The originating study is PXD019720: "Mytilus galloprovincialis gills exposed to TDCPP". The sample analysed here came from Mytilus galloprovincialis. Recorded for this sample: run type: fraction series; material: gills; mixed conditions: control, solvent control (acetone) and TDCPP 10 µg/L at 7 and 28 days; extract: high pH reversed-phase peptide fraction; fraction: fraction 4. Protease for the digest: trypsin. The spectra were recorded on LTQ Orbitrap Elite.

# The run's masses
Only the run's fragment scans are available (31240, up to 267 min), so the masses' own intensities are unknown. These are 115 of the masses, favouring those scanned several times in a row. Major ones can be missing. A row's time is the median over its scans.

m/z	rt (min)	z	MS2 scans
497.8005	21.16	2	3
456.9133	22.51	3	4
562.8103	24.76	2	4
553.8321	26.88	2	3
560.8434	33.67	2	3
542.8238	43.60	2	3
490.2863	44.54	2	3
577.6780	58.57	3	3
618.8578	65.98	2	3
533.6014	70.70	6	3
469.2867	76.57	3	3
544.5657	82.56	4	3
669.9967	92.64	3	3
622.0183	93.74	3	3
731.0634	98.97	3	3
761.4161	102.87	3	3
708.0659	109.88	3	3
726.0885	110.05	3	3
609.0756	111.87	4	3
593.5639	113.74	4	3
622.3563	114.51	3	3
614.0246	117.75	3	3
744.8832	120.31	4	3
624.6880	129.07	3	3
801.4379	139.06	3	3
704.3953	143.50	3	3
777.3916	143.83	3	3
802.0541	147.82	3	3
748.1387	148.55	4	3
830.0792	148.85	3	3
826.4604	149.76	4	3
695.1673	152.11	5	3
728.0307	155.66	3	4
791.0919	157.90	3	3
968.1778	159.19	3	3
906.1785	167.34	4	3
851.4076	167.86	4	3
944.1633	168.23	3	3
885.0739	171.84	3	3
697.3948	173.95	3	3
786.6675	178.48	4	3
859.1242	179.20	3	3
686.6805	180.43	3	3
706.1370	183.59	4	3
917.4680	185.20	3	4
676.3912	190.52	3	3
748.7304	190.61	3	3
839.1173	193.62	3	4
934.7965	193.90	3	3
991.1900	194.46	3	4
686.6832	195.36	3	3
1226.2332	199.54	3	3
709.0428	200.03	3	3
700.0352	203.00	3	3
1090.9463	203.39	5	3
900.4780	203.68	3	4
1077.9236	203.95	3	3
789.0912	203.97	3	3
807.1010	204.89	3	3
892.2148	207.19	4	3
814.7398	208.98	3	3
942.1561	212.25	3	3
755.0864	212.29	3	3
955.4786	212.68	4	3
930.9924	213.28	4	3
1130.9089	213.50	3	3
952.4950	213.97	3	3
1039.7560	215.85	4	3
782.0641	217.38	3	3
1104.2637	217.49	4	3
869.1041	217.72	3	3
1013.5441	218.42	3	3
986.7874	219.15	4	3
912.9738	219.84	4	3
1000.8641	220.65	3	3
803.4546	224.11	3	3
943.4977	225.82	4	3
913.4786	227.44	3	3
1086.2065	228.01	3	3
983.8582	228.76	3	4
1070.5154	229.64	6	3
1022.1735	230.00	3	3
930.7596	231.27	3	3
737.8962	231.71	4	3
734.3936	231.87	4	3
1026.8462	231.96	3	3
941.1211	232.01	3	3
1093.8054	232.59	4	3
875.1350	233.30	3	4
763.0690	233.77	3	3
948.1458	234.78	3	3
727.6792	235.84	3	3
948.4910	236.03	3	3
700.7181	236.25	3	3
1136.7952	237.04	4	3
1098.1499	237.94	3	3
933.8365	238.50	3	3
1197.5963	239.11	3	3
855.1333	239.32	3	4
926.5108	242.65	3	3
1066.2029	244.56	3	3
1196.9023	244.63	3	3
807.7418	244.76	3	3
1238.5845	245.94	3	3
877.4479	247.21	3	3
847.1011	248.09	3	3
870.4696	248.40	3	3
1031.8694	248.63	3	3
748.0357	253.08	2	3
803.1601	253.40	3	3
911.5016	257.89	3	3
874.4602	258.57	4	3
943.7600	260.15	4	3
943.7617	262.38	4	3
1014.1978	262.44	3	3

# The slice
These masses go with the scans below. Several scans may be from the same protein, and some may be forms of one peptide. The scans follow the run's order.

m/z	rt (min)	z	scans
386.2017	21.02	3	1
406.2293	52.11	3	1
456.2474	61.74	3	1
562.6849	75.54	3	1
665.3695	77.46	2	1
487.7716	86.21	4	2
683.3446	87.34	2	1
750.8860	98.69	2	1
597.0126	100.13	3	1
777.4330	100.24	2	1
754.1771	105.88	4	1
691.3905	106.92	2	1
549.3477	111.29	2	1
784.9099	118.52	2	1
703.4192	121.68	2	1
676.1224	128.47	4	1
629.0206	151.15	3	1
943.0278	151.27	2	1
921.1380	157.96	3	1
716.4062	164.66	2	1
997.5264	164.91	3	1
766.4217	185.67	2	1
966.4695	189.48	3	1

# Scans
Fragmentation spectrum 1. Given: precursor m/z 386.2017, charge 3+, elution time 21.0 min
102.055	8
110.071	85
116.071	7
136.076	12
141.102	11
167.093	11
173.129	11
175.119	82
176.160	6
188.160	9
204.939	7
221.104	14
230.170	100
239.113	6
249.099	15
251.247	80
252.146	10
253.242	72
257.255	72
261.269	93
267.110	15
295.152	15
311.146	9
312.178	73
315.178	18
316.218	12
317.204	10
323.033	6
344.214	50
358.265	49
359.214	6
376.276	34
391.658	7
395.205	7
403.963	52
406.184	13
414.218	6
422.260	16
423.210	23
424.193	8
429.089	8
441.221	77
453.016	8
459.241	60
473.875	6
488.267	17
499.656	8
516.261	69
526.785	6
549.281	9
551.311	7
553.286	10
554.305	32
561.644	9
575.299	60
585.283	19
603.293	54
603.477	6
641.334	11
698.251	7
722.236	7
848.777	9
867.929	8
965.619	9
ID: [TMT6plex]-NN[Deamidated]GSIEHR [98%]
Peak labels:
cleaved tag	230.17
Imm-H	110.07
y1	175.12
y3	441.22
y2	312.18
b3	516.26
a4	575.30
b2	459.24
b4	603.29
b1	344.21
y4	554.31
y3-H2O	423.21
b4-H2O	585.28
a3	488.27
int EH	267.11
int EH-H2O	249.10
y2-NH3	295.15
a1	316.22
y5	641.33
Imm-E	102.06
y3-NH3	424.19
int EH-CO	239.11

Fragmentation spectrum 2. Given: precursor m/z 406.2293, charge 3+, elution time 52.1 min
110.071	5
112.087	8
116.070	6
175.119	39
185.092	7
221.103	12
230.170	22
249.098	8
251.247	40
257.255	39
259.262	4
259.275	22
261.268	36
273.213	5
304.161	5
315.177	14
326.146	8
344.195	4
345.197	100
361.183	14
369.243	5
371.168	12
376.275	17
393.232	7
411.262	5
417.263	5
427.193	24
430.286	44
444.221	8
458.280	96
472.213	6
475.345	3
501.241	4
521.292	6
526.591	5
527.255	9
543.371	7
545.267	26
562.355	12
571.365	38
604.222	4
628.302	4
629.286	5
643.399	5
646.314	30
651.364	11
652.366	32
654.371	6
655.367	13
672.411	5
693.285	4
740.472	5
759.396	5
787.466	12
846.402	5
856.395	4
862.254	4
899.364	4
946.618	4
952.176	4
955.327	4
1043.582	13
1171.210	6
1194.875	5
ID: [TMT6plex]-DILNEVER [95%]
Peak labels:
b1	345.20
b2	458.28
a2	430.29
y1	175.12
b3	571.37
y5	646.31
cleaved tag	230.17
Imm-R-NH3	112.09
a3	543.37
y6	759.40
y5-NH3	629.29
y2	304.16
y5-H2O	628.30

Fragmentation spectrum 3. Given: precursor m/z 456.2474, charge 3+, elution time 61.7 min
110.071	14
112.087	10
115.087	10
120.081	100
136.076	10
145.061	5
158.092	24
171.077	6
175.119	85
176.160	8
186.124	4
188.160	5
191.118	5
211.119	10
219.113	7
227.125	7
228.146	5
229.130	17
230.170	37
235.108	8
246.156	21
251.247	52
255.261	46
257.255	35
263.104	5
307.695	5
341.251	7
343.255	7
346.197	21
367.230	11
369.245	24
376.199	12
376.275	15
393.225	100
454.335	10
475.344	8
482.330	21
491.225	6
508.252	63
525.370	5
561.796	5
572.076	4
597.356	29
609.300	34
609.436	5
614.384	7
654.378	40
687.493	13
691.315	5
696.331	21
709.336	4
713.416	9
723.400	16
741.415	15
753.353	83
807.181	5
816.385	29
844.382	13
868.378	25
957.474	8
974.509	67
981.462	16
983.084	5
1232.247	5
ID: [TMT6plex]-RIDGSTDFAR [99%]
Peak labels:
y3	393.23
Imm-F	120.08
y1	175.12
y7	753.35
b7	974.51
y4	508.25
b4-NH3	654.38
cleaved tag	230.17
y5	609.30
b3-NH3	597.36
y8	868.38
y1-NH3	158.09
b2-NH3	482.33
y2	246.16
y6	696.33
y2-NH3	229.13
y9	981.46
b5-NH3	741.42
y3-NH3	376.20
Imm-R-NH3	112.09
int DF-CO	235.11
int FA	219.11
b3	614.38
y4-NH3	491.23
b3++	307.70
y2-H2O	228.15
int FA-CO	191.12
int DF	263.10
int GS	145.06

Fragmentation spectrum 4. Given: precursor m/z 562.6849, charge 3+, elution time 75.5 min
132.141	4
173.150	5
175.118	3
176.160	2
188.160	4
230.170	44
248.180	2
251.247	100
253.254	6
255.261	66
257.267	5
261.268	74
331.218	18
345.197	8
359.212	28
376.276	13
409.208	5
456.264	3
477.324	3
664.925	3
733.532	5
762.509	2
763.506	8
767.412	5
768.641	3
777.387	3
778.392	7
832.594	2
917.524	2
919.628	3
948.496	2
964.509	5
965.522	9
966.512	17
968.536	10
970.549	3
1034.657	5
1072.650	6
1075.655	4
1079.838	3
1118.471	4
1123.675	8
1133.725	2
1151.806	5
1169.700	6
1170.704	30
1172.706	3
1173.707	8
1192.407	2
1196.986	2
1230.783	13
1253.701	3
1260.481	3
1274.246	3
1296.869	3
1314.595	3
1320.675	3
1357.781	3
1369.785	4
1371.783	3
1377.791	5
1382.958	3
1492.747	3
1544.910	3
ID: [TMT6plex]-EPPVDSVK[TMT6plex]K[TMT6plex] [99%]
Peak labels:
cleaved tag	230.17
b1	359.21
a1	331.22
y1	376.28
y7	1230.78
y5	1034.66
y2	733.53
b5	767.41
y4	919.63
b2	456.26
y6	1133.73
y3	832.59

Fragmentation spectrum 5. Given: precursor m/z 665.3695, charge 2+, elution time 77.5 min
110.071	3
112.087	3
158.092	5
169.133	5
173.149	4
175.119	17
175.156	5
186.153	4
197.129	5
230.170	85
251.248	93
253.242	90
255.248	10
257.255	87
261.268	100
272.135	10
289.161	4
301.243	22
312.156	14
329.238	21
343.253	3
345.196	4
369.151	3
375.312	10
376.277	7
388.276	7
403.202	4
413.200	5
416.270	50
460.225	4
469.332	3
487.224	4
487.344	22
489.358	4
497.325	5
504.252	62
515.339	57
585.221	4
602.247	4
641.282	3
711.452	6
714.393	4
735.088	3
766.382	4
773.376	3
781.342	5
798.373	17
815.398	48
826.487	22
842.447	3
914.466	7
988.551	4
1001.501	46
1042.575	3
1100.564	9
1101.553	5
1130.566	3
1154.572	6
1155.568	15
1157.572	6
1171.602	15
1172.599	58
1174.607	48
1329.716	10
ID: [TMT6plex]-VSVPVDTNNR [99%]
Peak labels:
cleaved tag	230.17
y4	504.25
b3	515.34
b2	416.27
y7	815.40
y9	1001.50
b6	826.49
a1	301.24
a3	487.34
b1	329.24
y1	175.12
y7-NH3	798.37
int PVD	312.16
y2-NH3	272.14
a2	388.28
y8	914.47
b3-H2O	497.33
y1-NH3	158.09
int PVDT	413.20
y4-NH3	487.22
y3	403.20
y2	289.16
y5-NH3	602.25
Imm-R-NH3	112.09

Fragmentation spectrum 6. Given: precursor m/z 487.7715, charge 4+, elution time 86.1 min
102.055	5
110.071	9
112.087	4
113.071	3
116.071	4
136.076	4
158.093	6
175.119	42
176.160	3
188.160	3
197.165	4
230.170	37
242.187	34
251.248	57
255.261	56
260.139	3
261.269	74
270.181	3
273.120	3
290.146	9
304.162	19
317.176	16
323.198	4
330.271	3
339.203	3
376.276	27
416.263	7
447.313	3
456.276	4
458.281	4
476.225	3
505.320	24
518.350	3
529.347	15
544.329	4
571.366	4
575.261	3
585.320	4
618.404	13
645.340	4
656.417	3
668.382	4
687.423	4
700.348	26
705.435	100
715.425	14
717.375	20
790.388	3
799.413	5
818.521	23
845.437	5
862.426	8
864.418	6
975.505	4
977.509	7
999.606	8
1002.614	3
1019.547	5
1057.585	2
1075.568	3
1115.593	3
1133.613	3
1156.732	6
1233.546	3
ID: [TMT6plex]-RSEDVLGEK[TMT6plex]WDR [99%]
Peak labels:
y1	175.12
cleaved tag	230.17
b4-NH3	700.35
b4	717.38
y2	290.15
y1-NH3	158.09
b5-NH3	799.41
Imm-E	102.06
y6	1019.55
b3-NH3	585.32
b2-NH3	456.28
Imm-R-NH3	112.09
y3	476.23
y2-NH3	273.12
b8	1115.59

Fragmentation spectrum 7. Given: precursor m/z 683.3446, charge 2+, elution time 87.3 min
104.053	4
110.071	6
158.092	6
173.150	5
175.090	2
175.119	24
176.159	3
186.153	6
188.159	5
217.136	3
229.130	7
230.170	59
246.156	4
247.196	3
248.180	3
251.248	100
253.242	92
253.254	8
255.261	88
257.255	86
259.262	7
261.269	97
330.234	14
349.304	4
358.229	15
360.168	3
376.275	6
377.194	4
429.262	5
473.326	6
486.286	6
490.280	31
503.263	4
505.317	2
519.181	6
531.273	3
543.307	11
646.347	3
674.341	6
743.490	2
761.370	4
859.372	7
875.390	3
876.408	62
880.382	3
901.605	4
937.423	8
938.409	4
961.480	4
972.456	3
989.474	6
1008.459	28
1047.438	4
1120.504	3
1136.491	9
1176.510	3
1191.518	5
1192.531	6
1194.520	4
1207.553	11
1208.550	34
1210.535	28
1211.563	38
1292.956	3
ID: [TMT6plex]-QAGGMSDIMAR [99%]
Peak labels:
b7	876.41
cleaved tag	230.17
y4	490.28
y10	1008.46
y1	175.12
b1	358.23
a1	330.23
b4	543.31
y9	937.42
y2-NH3	229.13
b7-NH3	859.37
y1-NH3	158.09
b3	486.29
b5	674.34
b2	429.26
Imm-M	104.05
y3	377.19
b6	761.37
y2	246.16
y3-NH3	360.17
b8-NH3	972.46

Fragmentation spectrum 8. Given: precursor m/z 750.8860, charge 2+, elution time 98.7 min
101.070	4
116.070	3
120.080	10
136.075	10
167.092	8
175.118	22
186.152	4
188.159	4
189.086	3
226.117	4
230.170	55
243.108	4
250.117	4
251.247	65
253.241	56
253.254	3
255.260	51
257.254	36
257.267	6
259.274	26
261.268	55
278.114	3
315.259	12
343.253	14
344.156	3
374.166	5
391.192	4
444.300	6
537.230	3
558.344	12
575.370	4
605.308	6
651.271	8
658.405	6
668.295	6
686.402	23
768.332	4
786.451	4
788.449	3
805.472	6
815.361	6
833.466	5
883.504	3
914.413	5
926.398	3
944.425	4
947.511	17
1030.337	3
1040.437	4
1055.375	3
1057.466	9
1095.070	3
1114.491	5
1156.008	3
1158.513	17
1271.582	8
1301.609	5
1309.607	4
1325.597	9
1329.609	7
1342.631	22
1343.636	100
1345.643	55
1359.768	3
ID: [TMT6plex]-LTNQFNYSER [99%]
Peak labels:
cleaved tag	230.17
b4	686.40
y1	175.12
b6	947.51
y9	1158.51
b1	343.25
b3	558.34
a1	315.26
Imm-Y	136.08
Imm-F	120.08
y8	1057.47
y5-NH3	651.27
b2	444.30
a4	658.41
y6	815.36
a5	805.47
y5	668.30
y3-NH3	374.17
b5	833.47
y3	391.19
Imm-Q	101.07
y8-NH3	1040.44
y4-NH3	537.23
y7-NH3	926.40
int TNQ	344.16

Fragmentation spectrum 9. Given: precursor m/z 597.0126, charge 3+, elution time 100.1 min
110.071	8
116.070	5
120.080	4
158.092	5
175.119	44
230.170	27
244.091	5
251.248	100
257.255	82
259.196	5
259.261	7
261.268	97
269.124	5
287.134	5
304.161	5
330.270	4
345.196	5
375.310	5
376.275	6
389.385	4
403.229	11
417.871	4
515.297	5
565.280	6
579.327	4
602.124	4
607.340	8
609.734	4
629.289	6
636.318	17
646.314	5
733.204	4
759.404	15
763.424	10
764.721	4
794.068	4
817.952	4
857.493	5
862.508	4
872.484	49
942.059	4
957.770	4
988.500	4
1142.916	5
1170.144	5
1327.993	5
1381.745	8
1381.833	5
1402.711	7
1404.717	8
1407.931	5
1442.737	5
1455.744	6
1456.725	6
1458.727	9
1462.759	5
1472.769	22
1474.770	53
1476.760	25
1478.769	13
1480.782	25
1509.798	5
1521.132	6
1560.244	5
Against scan 2, the neutral mass is about 572.35 Da heavier. Shared peaks include that scan's y1, y2, y5 and y6.
ID: [TMT6plex]-GASK[TMT6plex]DILNEVER [99%]
Peak labels:
y7	872.48
y1	175.12
cleaved tag	230.17
y6	759.40
y3	403.23
y5-NH3	629.29
y5	646.31
y2	304.16
a1	259.20
y1-NH3	158.09
y2-NH3	287.13

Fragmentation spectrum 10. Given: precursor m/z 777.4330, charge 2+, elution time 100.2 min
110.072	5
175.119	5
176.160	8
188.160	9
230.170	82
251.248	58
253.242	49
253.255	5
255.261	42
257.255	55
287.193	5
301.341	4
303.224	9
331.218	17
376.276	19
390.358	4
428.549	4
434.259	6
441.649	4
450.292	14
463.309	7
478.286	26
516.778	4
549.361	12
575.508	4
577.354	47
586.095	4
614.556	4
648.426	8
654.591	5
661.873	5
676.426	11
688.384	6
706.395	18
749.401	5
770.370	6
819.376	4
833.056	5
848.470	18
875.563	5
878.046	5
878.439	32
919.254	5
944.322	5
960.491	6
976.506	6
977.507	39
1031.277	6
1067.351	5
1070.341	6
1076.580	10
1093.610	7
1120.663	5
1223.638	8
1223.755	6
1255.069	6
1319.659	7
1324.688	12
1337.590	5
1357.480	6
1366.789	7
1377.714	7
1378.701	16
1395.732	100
ID: [TMT6plex]-TFVVGDENSK[TMT6plex] [99%]
Peak labels:
cleaved tag	230.17
b3	577.35
b7	977.51
y6	878.44
b2	478.29
y1	376.28
y4	706.40
b6	848.47
b1	331.22
a2	450.29
a3	549.36
b4	676.43
y8	1076.58
a1	303.22
y9	1223.64
a4	648.43
y2	463.31
y7-NH3	960.49
y4-H2O	688.38

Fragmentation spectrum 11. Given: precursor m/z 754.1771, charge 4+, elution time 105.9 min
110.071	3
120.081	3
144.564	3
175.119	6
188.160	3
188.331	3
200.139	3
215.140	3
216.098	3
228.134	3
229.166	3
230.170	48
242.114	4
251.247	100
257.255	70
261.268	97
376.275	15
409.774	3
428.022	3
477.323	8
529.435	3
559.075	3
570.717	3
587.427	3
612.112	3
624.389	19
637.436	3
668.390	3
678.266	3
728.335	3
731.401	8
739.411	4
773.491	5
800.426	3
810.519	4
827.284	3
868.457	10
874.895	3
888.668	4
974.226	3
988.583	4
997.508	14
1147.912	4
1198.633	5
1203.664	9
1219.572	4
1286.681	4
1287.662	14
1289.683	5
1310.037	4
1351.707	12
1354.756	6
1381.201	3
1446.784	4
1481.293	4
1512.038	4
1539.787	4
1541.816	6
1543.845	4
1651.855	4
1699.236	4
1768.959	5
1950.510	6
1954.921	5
ID: [TMT6plex]-K[TMT6plex]GESQTNIEITK[TMT6plex]EEDFTK[TMT6plex] [99%]
Peak labels:
cleaved tag	230.17
y3	624.39
y1	376.28
y6	997.51
y5	868.46
b7	1203.66
y2	477.32
y7	1354.76
b3	773.49
b5	988.58
y4	739.41
Imm-F	120.08
b1	587.43

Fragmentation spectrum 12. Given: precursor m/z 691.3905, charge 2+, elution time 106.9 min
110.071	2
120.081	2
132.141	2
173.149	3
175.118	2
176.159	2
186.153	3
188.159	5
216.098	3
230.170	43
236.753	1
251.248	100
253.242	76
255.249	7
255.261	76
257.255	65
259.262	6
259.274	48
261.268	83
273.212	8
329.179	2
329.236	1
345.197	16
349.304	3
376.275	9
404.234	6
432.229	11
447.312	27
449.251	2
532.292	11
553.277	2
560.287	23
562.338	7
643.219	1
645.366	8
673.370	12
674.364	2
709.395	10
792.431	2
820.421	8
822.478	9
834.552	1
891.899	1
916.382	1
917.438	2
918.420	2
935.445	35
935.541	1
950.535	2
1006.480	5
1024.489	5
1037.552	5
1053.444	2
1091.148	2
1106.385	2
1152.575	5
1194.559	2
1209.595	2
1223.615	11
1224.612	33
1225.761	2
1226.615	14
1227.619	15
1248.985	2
ID: [TMT6plex]-DSQLFDAK[TMT6plex] [99%]
Peak labels:
cleaved tag	230.17
y2	447.31
b3	560.29
b1	345.20
b4	673.37
a3	532.29
b2	432.23
y1	376.28
y3	562.34
a2	404.23
Imm-F	120.08

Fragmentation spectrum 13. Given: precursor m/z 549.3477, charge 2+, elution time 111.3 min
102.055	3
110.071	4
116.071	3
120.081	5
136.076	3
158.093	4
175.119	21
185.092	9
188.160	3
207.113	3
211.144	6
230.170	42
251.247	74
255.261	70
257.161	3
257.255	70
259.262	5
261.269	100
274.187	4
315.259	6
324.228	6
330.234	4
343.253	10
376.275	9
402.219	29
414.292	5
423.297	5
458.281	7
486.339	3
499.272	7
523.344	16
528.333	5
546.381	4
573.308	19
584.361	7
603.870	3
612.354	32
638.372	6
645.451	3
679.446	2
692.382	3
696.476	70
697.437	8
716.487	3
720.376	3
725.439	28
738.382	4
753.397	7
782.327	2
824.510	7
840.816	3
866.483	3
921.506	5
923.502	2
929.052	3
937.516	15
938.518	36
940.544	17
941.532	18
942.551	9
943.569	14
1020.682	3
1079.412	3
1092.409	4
ID: [TMT6plex]-GDPLLVVR [99%]
Peak labels:
y6	696.48
cleaved tag	230.17
b4	612.35
b2	402.22
b5	725.44
y1	175.12
b6	824.51
a4	584.36
b3	499.27
int PLL	324.23
int PLLV	423.30
y1-NH3	158.09
y2	274.19
y4	486.34
y2-NH3	257.16
y6-NH3	679.45

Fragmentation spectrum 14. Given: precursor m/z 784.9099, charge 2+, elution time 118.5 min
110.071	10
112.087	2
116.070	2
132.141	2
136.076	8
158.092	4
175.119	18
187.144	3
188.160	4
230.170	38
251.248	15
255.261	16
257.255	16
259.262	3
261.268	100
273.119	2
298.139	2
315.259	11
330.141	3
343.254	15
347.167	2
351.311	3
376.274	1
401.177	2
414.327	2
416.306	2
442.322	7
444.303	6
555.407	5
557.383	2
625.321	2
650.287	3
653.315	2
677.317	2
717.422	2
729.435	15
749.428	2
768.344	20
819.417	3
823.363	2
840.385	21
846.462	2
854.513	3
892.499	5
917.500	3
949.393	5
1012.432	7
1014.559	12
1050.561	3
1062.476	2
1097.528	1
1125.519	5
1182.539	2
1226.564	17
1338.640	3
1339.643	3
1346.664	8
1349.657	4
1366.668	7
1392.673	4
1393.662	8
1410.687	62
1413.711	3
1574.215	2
ID: [TMT6plex]-LTIGDYTGTAGDR [99%]
Peak labels:
cleaved tag	230.17
y8	840.39
y1	175.12
y12	1226.56
b1	343.25
b5	729.44
a1	315.26
Imm-Y	136.08
y10	1012.43
b2	444.30
y11	1125.52
b6	892.50
y1-NH3	158.09
b8	1050.56
y3-NH3	330.14
y4-NH3	401.18
a2	416.31
y7	677.32
y2-NH3	273.12
b3	557.38
Imm-R-NH3	112.09
y8-NH3	823.36
y3	347.17

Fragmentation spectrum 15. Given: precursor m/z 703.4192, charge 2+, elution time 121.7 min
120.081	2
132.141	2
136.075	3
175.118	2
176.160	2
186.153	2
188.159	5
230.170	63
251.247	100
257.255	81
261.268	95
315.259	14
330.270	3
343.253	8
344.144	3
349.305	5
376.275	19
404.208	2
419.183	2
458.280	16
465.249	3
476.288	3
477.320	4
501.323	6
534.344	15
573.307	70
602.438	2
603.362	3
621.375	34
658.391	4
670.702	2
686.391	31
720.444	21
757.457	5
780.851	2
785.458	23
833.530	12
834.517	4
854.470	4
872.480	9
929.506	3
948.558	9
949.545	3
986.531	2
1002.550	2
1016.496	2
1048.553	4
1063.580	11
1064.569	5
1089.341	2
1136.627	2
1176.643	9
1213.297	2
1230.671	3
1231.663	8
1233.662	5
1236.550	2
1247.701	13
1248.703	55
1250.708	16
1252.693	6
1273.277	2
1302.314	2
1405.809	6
ID: [TMT6plex]-IDDIVSGTK[TMT6plex] [99%]
Peak labels:
b3	573.31
cleaved tag	230.17
y4	621.38
b4	686.39
b5	785.46
y5	720.44
y1	376.28
b2	458.28
y3	534.34
a1	315.26
y6	833.53
y8	1063.58
y7	948.56
b1	343.25
y2	477.32
a4	658.39
y4-H2O	603.36
b7	929.51
int DDI	344.14

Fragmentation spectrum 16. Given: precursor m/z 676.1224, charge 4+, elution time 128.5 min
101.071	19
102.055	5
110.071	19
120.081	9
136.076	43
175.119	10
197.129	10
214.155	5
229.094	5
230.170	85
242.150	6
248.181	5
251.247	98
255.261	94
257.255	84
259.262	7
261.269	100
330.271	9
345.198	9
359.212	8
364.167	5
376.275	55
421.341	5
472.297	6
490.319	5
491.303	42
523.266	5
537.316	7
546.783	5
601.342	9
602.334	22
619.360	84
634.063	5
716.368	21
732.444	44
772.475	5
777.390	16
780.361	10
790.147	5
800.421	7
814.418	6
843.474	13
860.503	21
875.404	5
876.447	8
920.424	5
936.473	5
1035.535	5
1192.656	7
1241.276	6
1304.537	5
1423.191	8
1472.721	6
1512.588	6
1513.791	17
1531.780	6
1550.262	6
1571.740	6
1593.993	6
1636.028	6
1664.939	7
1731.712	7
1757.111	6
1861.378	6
ID: [TMT6plex]-ELEDK[TMT6plex]YYNNTLQIQDK[TMT6plex] [99%]
Peak labels:
cleaved tag	230.17
y3	619.36
y1	376.28
y4	732.44
Imm-Y	136.08
y2	491.30
y3-NH3	602.33
b4	716.37
y5	860.50
Imm-Q	101.07
b8	1513.79
y5-NH3	843.47
b3	601.34
b1	359.21
b5++	537.32
b2	472.30
b9++	814.42
Imm-E	102.06

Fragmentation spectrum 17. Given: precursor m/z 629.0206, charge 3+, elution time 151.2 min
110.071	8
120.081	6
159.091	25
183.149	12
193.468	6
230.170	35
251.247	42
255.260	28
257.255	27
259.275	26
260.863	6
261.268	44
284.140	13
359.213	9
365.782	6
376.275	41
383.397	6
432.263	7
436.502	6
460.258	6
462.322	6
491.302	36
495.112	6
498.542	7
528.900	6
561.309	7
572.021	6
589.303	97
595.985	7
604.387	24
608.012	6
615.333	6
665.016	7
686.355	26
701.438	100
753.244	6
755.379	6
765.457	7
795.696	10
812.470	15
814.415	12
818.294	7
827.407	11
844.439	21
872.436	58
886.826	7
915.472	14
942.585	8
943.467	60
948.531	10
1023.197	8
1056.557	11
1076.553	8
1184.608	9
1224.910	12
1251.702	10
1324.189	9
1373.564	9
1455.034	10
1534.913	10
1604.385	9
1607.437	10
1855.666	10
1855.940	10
ID: [TMT6plex]-ETEPWAIQPLDK[TMT6plex] [99%]
Peak labels:
y4	701.44
b3	589.30
b6	943.47
b5	872.44
y1	376.28
y2	491.30
cleaved tag	230.17
b4	686.36
Imm-W	159.09
y3	604.39
a5	844.44
y5-NH3	812.47
a6	915.47
int PW	284.14
b7	1056.56
b1	359.21
b8	1184.61
y6	942.59
a2	432.26
a3	561.31
b2	460.26

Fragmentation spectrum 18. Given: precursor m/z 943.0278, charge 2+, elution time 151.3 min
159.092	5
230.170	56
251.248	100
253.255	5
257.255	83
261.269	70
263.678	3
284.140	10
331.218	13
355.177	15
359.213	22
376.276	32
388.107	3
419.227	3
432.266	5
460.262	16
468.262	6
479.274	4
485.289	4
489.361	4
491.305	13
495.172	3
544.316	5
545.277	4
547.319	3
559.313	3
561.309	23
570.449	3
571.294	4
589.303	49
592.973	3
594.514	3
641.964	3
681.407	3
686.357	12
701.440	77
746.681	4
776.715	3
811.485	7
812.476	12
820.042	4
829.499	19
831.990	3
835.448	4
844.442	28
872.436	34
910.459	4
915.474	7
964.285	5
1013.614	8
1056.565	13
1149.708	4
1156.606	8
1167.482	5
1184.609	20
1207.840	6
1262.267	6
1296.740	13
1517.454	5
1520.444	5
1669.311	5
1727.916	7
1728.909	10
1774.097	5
Same neutral mass as scan 17, at another charge and at about the same time. Shared peaks include that scan's b3, b4, b5, b7, b8, y1, y2 and y4.
ID: [TMT6plex]-ETEPWAIQPLDK[TMT6plex] [99%]
Peak labels:
y4	701.44
cleaved tag	230.17
b3	589.30
b5	872.44
y1	376.28
a5	844.44
a3	561.31
b1	359.21
b8	1184.61
y5	829.50
b2	460.26
int PWA	355.18
a1	331.22
b7	1056.57
y2	491.31
y5-NH3	812.48
b4	686.36
int PW	284.14
y7	1013.61
y5-H2O	811.49
int PWAI	468.26
a2	432.27
Imm-W	159.09
b3-H2O	571.29

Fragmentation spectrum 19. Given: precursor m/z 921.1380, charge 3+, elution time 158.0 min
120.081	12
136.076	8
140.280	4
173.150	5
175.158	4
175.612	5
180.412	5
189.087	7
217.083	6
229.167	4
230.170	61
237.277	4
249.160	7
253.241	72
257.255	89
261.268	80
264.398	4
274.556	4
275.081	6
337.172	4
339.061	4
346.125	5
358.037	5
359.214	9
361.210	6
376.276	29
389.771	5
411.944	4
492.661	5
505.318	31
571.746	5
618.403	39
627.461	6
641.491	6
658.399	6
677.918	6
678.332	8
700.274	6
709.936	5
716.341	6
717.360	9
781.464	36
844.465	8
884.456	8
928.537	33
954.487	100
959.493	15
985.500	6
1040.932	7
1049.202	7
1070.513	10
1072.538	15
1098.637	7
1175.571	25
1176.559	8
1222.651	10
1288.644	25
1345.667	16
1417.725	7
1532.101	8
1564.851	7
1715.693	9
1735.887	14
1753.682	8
ID: TDEIK[TMT6plex]EDDLGTGC[Carbamidomethyl]GLFYIEK[TMT6plex] [99%]
Peak labels:
cleaved tag	230.17
y3	618.40
y4	781.46
y5	928.54
y2	505.32
y1	376.28
b9	1288.64
b8	1175.57
b10	1345.67
Imm-F	120.08
int K[TMT6plex]EDD	717.36
Imm-Y	136.08
y7	1098.64
a2	189.09
b2	217.08
int GC[Carbamidomethyl]G	275.08
b3	346.13

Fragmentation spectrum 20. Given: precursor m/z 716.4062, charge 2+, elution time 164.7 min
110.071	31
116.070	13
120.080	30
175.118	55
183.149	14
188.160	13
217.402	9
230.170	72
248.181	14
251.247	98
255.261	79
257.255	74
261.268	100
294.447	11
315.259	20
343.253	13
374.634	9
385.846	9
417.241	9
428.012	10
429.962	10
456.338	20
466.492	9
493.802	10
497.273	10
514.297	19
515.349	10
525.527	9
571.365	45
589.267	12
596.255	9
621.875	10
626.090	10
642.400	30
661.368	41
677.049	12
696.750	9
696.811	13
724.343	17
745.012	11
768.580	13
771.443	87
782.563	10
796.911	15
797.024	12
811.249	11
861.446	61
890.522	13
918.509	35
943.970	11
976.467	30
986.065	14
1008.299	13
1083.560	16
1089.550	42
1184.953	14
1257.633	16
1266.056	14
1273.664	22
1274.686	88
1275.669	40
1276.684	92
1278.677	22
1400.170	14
ID: [TMT6plex]-LLDAEFPLER [99%]
Peak labels:
b5	771.44
cleaved tag	230.17
y7	861.45
y1	175.12
b3	571.37
y9	1089.55
y5	661.37
b6	918.51
y8	976.47
b4	642.40
Imm-F	120.08
a1	315.26
b2	456.34
y4	514.30
b1	343.25
a6	890.52
y4-NH3	497.27
y3	417.24

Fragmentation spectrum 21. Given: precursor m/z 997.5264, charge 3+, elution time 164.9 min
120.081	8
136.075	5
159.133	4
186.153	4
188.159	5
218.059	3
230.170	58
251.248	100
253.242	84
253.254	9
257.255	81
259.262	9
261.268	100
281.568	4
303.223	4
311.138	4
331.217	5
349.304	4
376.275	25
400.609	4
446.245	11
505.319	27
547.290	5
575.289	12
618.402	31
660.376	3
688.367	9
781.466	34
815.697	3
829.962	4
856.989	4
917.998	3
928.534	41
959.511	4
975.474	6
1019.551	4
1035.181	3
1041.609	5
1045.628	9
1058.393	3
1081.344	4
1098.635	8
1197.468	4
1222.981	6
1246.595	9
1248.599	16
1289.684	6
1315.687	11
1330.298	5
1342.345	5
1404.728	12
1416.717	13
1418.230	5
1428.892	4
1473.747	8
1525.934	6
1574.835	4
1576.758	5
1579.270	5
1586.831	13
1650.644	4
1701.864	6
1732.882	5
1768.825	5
Against scan 19, this peptide measures about 229.17 Da heavier. Shared peaks include that scan's y1, y2, y3, y4, y5 and y7. Moved by the same mass: that scan's b2 to 446.25, b3 to 575.29, b8 to 1404.73, b10 to 1574.84.
ID: [TMT6plex]-TDEIK[TMT6plex]EDDLGTGC[Carbamidomethyl]GLFYIEK[TMT6plex] [99%]
Peak labels:
cleaved tag	230.17
y5	928.53
y4	781.47
y3	618.40
y2	505.32
y1	376.28
y12	1586.83
y10	1416.72
b8	1404.73
b3	575.29
y9	1315.69
b2	446.25
b4	688.37
b5	1045.63
y7	1098.64
Imm-F	120.08
y11	1473.75
b14++	975.47
b7	1289.68
y13	1701.86
Imm-Y	136.08
y6	1041.61
b1	331.22
b12	1732.88
a3	547.29
b10	1574.84
a1	303.22
a4	660.38

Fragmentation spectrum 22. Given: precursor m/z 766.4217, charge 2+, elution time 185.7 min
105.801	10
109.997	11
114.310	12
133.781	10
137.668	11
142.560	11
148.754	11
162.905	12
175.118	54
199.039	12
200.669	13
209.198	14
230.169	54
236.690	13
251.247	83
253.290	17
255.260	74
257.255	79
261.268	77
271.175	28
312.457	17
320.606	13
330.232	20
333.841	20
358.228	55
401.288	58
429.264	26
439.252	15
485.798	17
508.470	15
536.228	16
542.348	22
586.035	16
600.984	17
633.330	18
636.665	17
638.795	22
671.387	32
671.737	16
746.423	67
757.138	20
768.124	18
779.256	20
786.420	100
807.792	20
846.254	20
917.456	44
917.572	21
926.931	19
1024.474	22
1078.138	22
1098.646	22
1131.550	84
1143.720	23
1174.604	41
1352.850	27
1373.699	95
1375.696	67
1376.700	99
ID: [TMT6plex]-QALEDMVDILR [99%]
Peak labels:
b5	786.42
b8	1131.55
y6	746.42
y3	401.29
b1	358.23
y1	175.12
cleaved tag	230.17
b6	917.46
y10	1174.60
b4	671.39
y2-NH3	271.18
b2	429.26
b3	542.35
a1	330.23

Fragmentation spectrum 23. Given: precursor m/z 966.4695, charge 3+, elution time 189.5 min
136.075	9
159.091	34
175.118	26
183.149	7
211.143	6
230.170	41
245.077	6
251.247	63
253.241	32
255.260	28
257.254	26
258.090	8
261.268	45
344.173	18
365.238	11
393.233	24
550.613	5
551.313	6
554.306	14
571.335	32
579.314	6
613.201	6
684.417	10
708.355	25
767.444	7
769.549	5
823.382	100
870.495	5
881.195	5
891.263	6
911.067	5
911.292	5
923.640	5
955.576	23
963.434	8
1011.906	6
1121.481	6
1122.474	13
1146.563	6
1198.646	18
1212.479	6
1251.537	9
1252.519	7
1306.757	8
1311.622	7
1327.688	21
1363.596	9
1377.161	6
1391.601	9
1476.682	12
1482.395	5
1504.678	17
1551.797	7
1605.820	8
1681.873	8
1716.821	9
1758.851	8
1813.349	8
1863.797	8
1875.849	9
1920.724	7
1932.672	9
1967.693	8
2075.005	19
ID: [TMT6plex]-YWEDPSDEYRENEGTLLPLWR [99%]
Peak labels:
b4	823.38
cleaved tag	230.17
Imm-W	159.09
y4	571.34
y1	175.12
b3	708.36
b1	393.23
y8	955.58
y11	1327.69
y17	2075.01
y10	1198.65
y2-NH3	344.17
y4-NH3	554.31
b7	1122.47
a1	365.24
y5	684.42
b8	1251.54
Imm-Y	136.08
y14-NH3	1758.85
int LP-CO	183.15
b2	579.31
int LP	211.14
int ED	245.08
a2	551.31

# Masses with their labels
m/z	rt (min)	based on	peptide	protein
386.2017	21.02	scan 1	[TMT6plex]-NN[Deamidated]GSIEHR	Aspartyl aminopeptidase (A0A8B6CUP0)
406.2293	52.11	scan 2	[TMT6plex]-DILNEVER	T-complex protein 1 subunit gamma (A0A8B6E7D7)
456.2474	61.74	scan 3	[TMT6plex]-RIDGSTDFAR	Fibrinogen C-terminal domain-containing protein (A0A8B6H0A6)
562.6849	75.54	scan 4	[TMT6plex]-EPPVDSVK[TMT6plex]K[TMT6plex]	Dynein intermediate chain 1, axonemal (A0A8B6GJK9)
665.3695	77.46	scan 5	[TMT6plex]-VSVPVDTNNR	T-complex protein 1 subunit gamma (A0A8B6E7D7)
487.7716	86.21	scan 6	[TMT6plex]-RSEDVLGEK[TMT6plex]WDR	MICOS complex subunit MIC10 (A0A8B6F700)
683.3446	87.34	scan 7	[TMT6plex]-QAGGMSDIMAR	Dynein intermediate chain 1, axonemal (A0A8B6GJK9)
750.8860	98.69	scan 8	[TMT6plex]-LTNQFNYSER	Dynein intermediate chain 1, axonemal (A0A8B6GJK9)
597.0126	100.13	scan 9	[TMT6plex]-GASK[TMT6plex]DILNEVER	T-complex protein 1 subunit gamma (A0A8B6E7D7)
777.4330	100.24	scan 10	[TMT6plex]-TFVVGDENSK[TMT6plex]	Fibrinogen C-terminal domain-containing protein (A0A8B6H0A6)
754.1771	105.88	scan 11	[TMT6plex]-K[TMT6plex]GESQTNIEITK[TMT6plex]EEDFTK[TMT6plex]	T-complex protein 1 subunit gamma (A0A8B6E7D7)
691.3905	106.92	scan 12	[TMT6plex]-DSQLFDAK[TMT6plex]	Uncharacterized protein (A0A8B6DI09)
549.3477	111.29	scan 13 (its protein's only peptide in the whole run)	[TMT6plex]-GDPLLVVR	Transglutaminase 1 (A0A8B6DTN3) (rests on one peptide)
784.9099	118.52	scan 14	[TMT6plex]-LTIGDYTGTAGDR	Fibrinogen C-terminal domain-containing protein (A0A8B6H0A6)
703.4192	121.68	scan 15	[TMT6plex]-IDDIVSGTK[TMT6plex]	T-complex protein 1 subunit gamma (A0A8B6E7D7)
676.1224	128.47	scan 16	[TMT6plex]-ELEDK[TMT6plex]YYNNTLQIQDK[TMT6plex]	Uncharacterized protein (A0A8B6DI09)
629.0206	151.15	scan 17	[TMT6plex]-ETEPWAIQPLDK[TMT6plex]	Aspartyl aminopeptidase (A0A8B6CUP0)
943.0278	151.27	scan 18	[TMT6plex]-ETEPWAIQPLDK[TMT6plex]	Aspartyl aminopeptidase (A0A8B6CUP0)
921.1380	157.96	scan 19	TDEIK[TMT6plex]EDDLGTGC[Carbamidomethyl]GLFYIEK[TMT6plex]	T-complex protein 1 subunit gamma (A0A8B6E7D7)
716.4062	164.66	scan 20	[TMT6plex]-LLDAEFPLER	Myosin XV (A0A8B6FW72)
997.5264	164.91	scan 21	[TMT6plex]-TDEIK[TMT6plex]EDDLGTGC[Carbamidomethyl]GLFYIEK[TMT6plex]	T-complex protein 1 subunit gamma (A0A8B6E7D7)
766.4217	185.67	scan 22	[TMT6plex]-QALEDMVDILR	T-complex protein 1 subunit gamma (A0A8B6E7D7)
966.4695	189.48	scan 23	[TMT6plex]-YWEDPSDEYRENEGTLLPLWR	Dynein intermediate chain 1, axonemal (A0A8B6GJK9)

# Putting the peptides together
- Scans 1, 17 and 18: 2 peptides of Aspartyl aminopeptidase (MGAL_10B022580, A0A8B6CUP0). These scans cover residues 56-67 and 148-155 of its 476 residues.
- Scans 2, 5, 9, 11, 15, 19, 21 and 22: 7 peptides of T-complex protein 1 subunit gamma (MGAL_10B045518, A0A8B6E7D7). These scans cover residues 117-127, 130-139, 239-256, 325-344, 368-379 and 509-517 of its 540 residues.
- Scans 3, 10 and 14: 3 peptides of Fibrinogen C-terminal domain-containing protein (MGAL_10B041219, A0A8B6H0A6). These scans cover residues 169-178, 230-239 and 242-254 of its 509 residues.
- Scans 4, 7, 8 and 23: 4 peptides of Dynein intermediate chain 1, axonemal (MGAL_10B006669, A0A8B6GJK9). These scans cover residues 12-22, 187-196, 300-320 and 707-715 of its 715 residues.
- Scans 12 and 16: 2 peptides of Uncharacterized protein (MGAL_10B076897, A0A8B6DI09). These scans cover residues 235-242 and 296-311 of its 556 residues.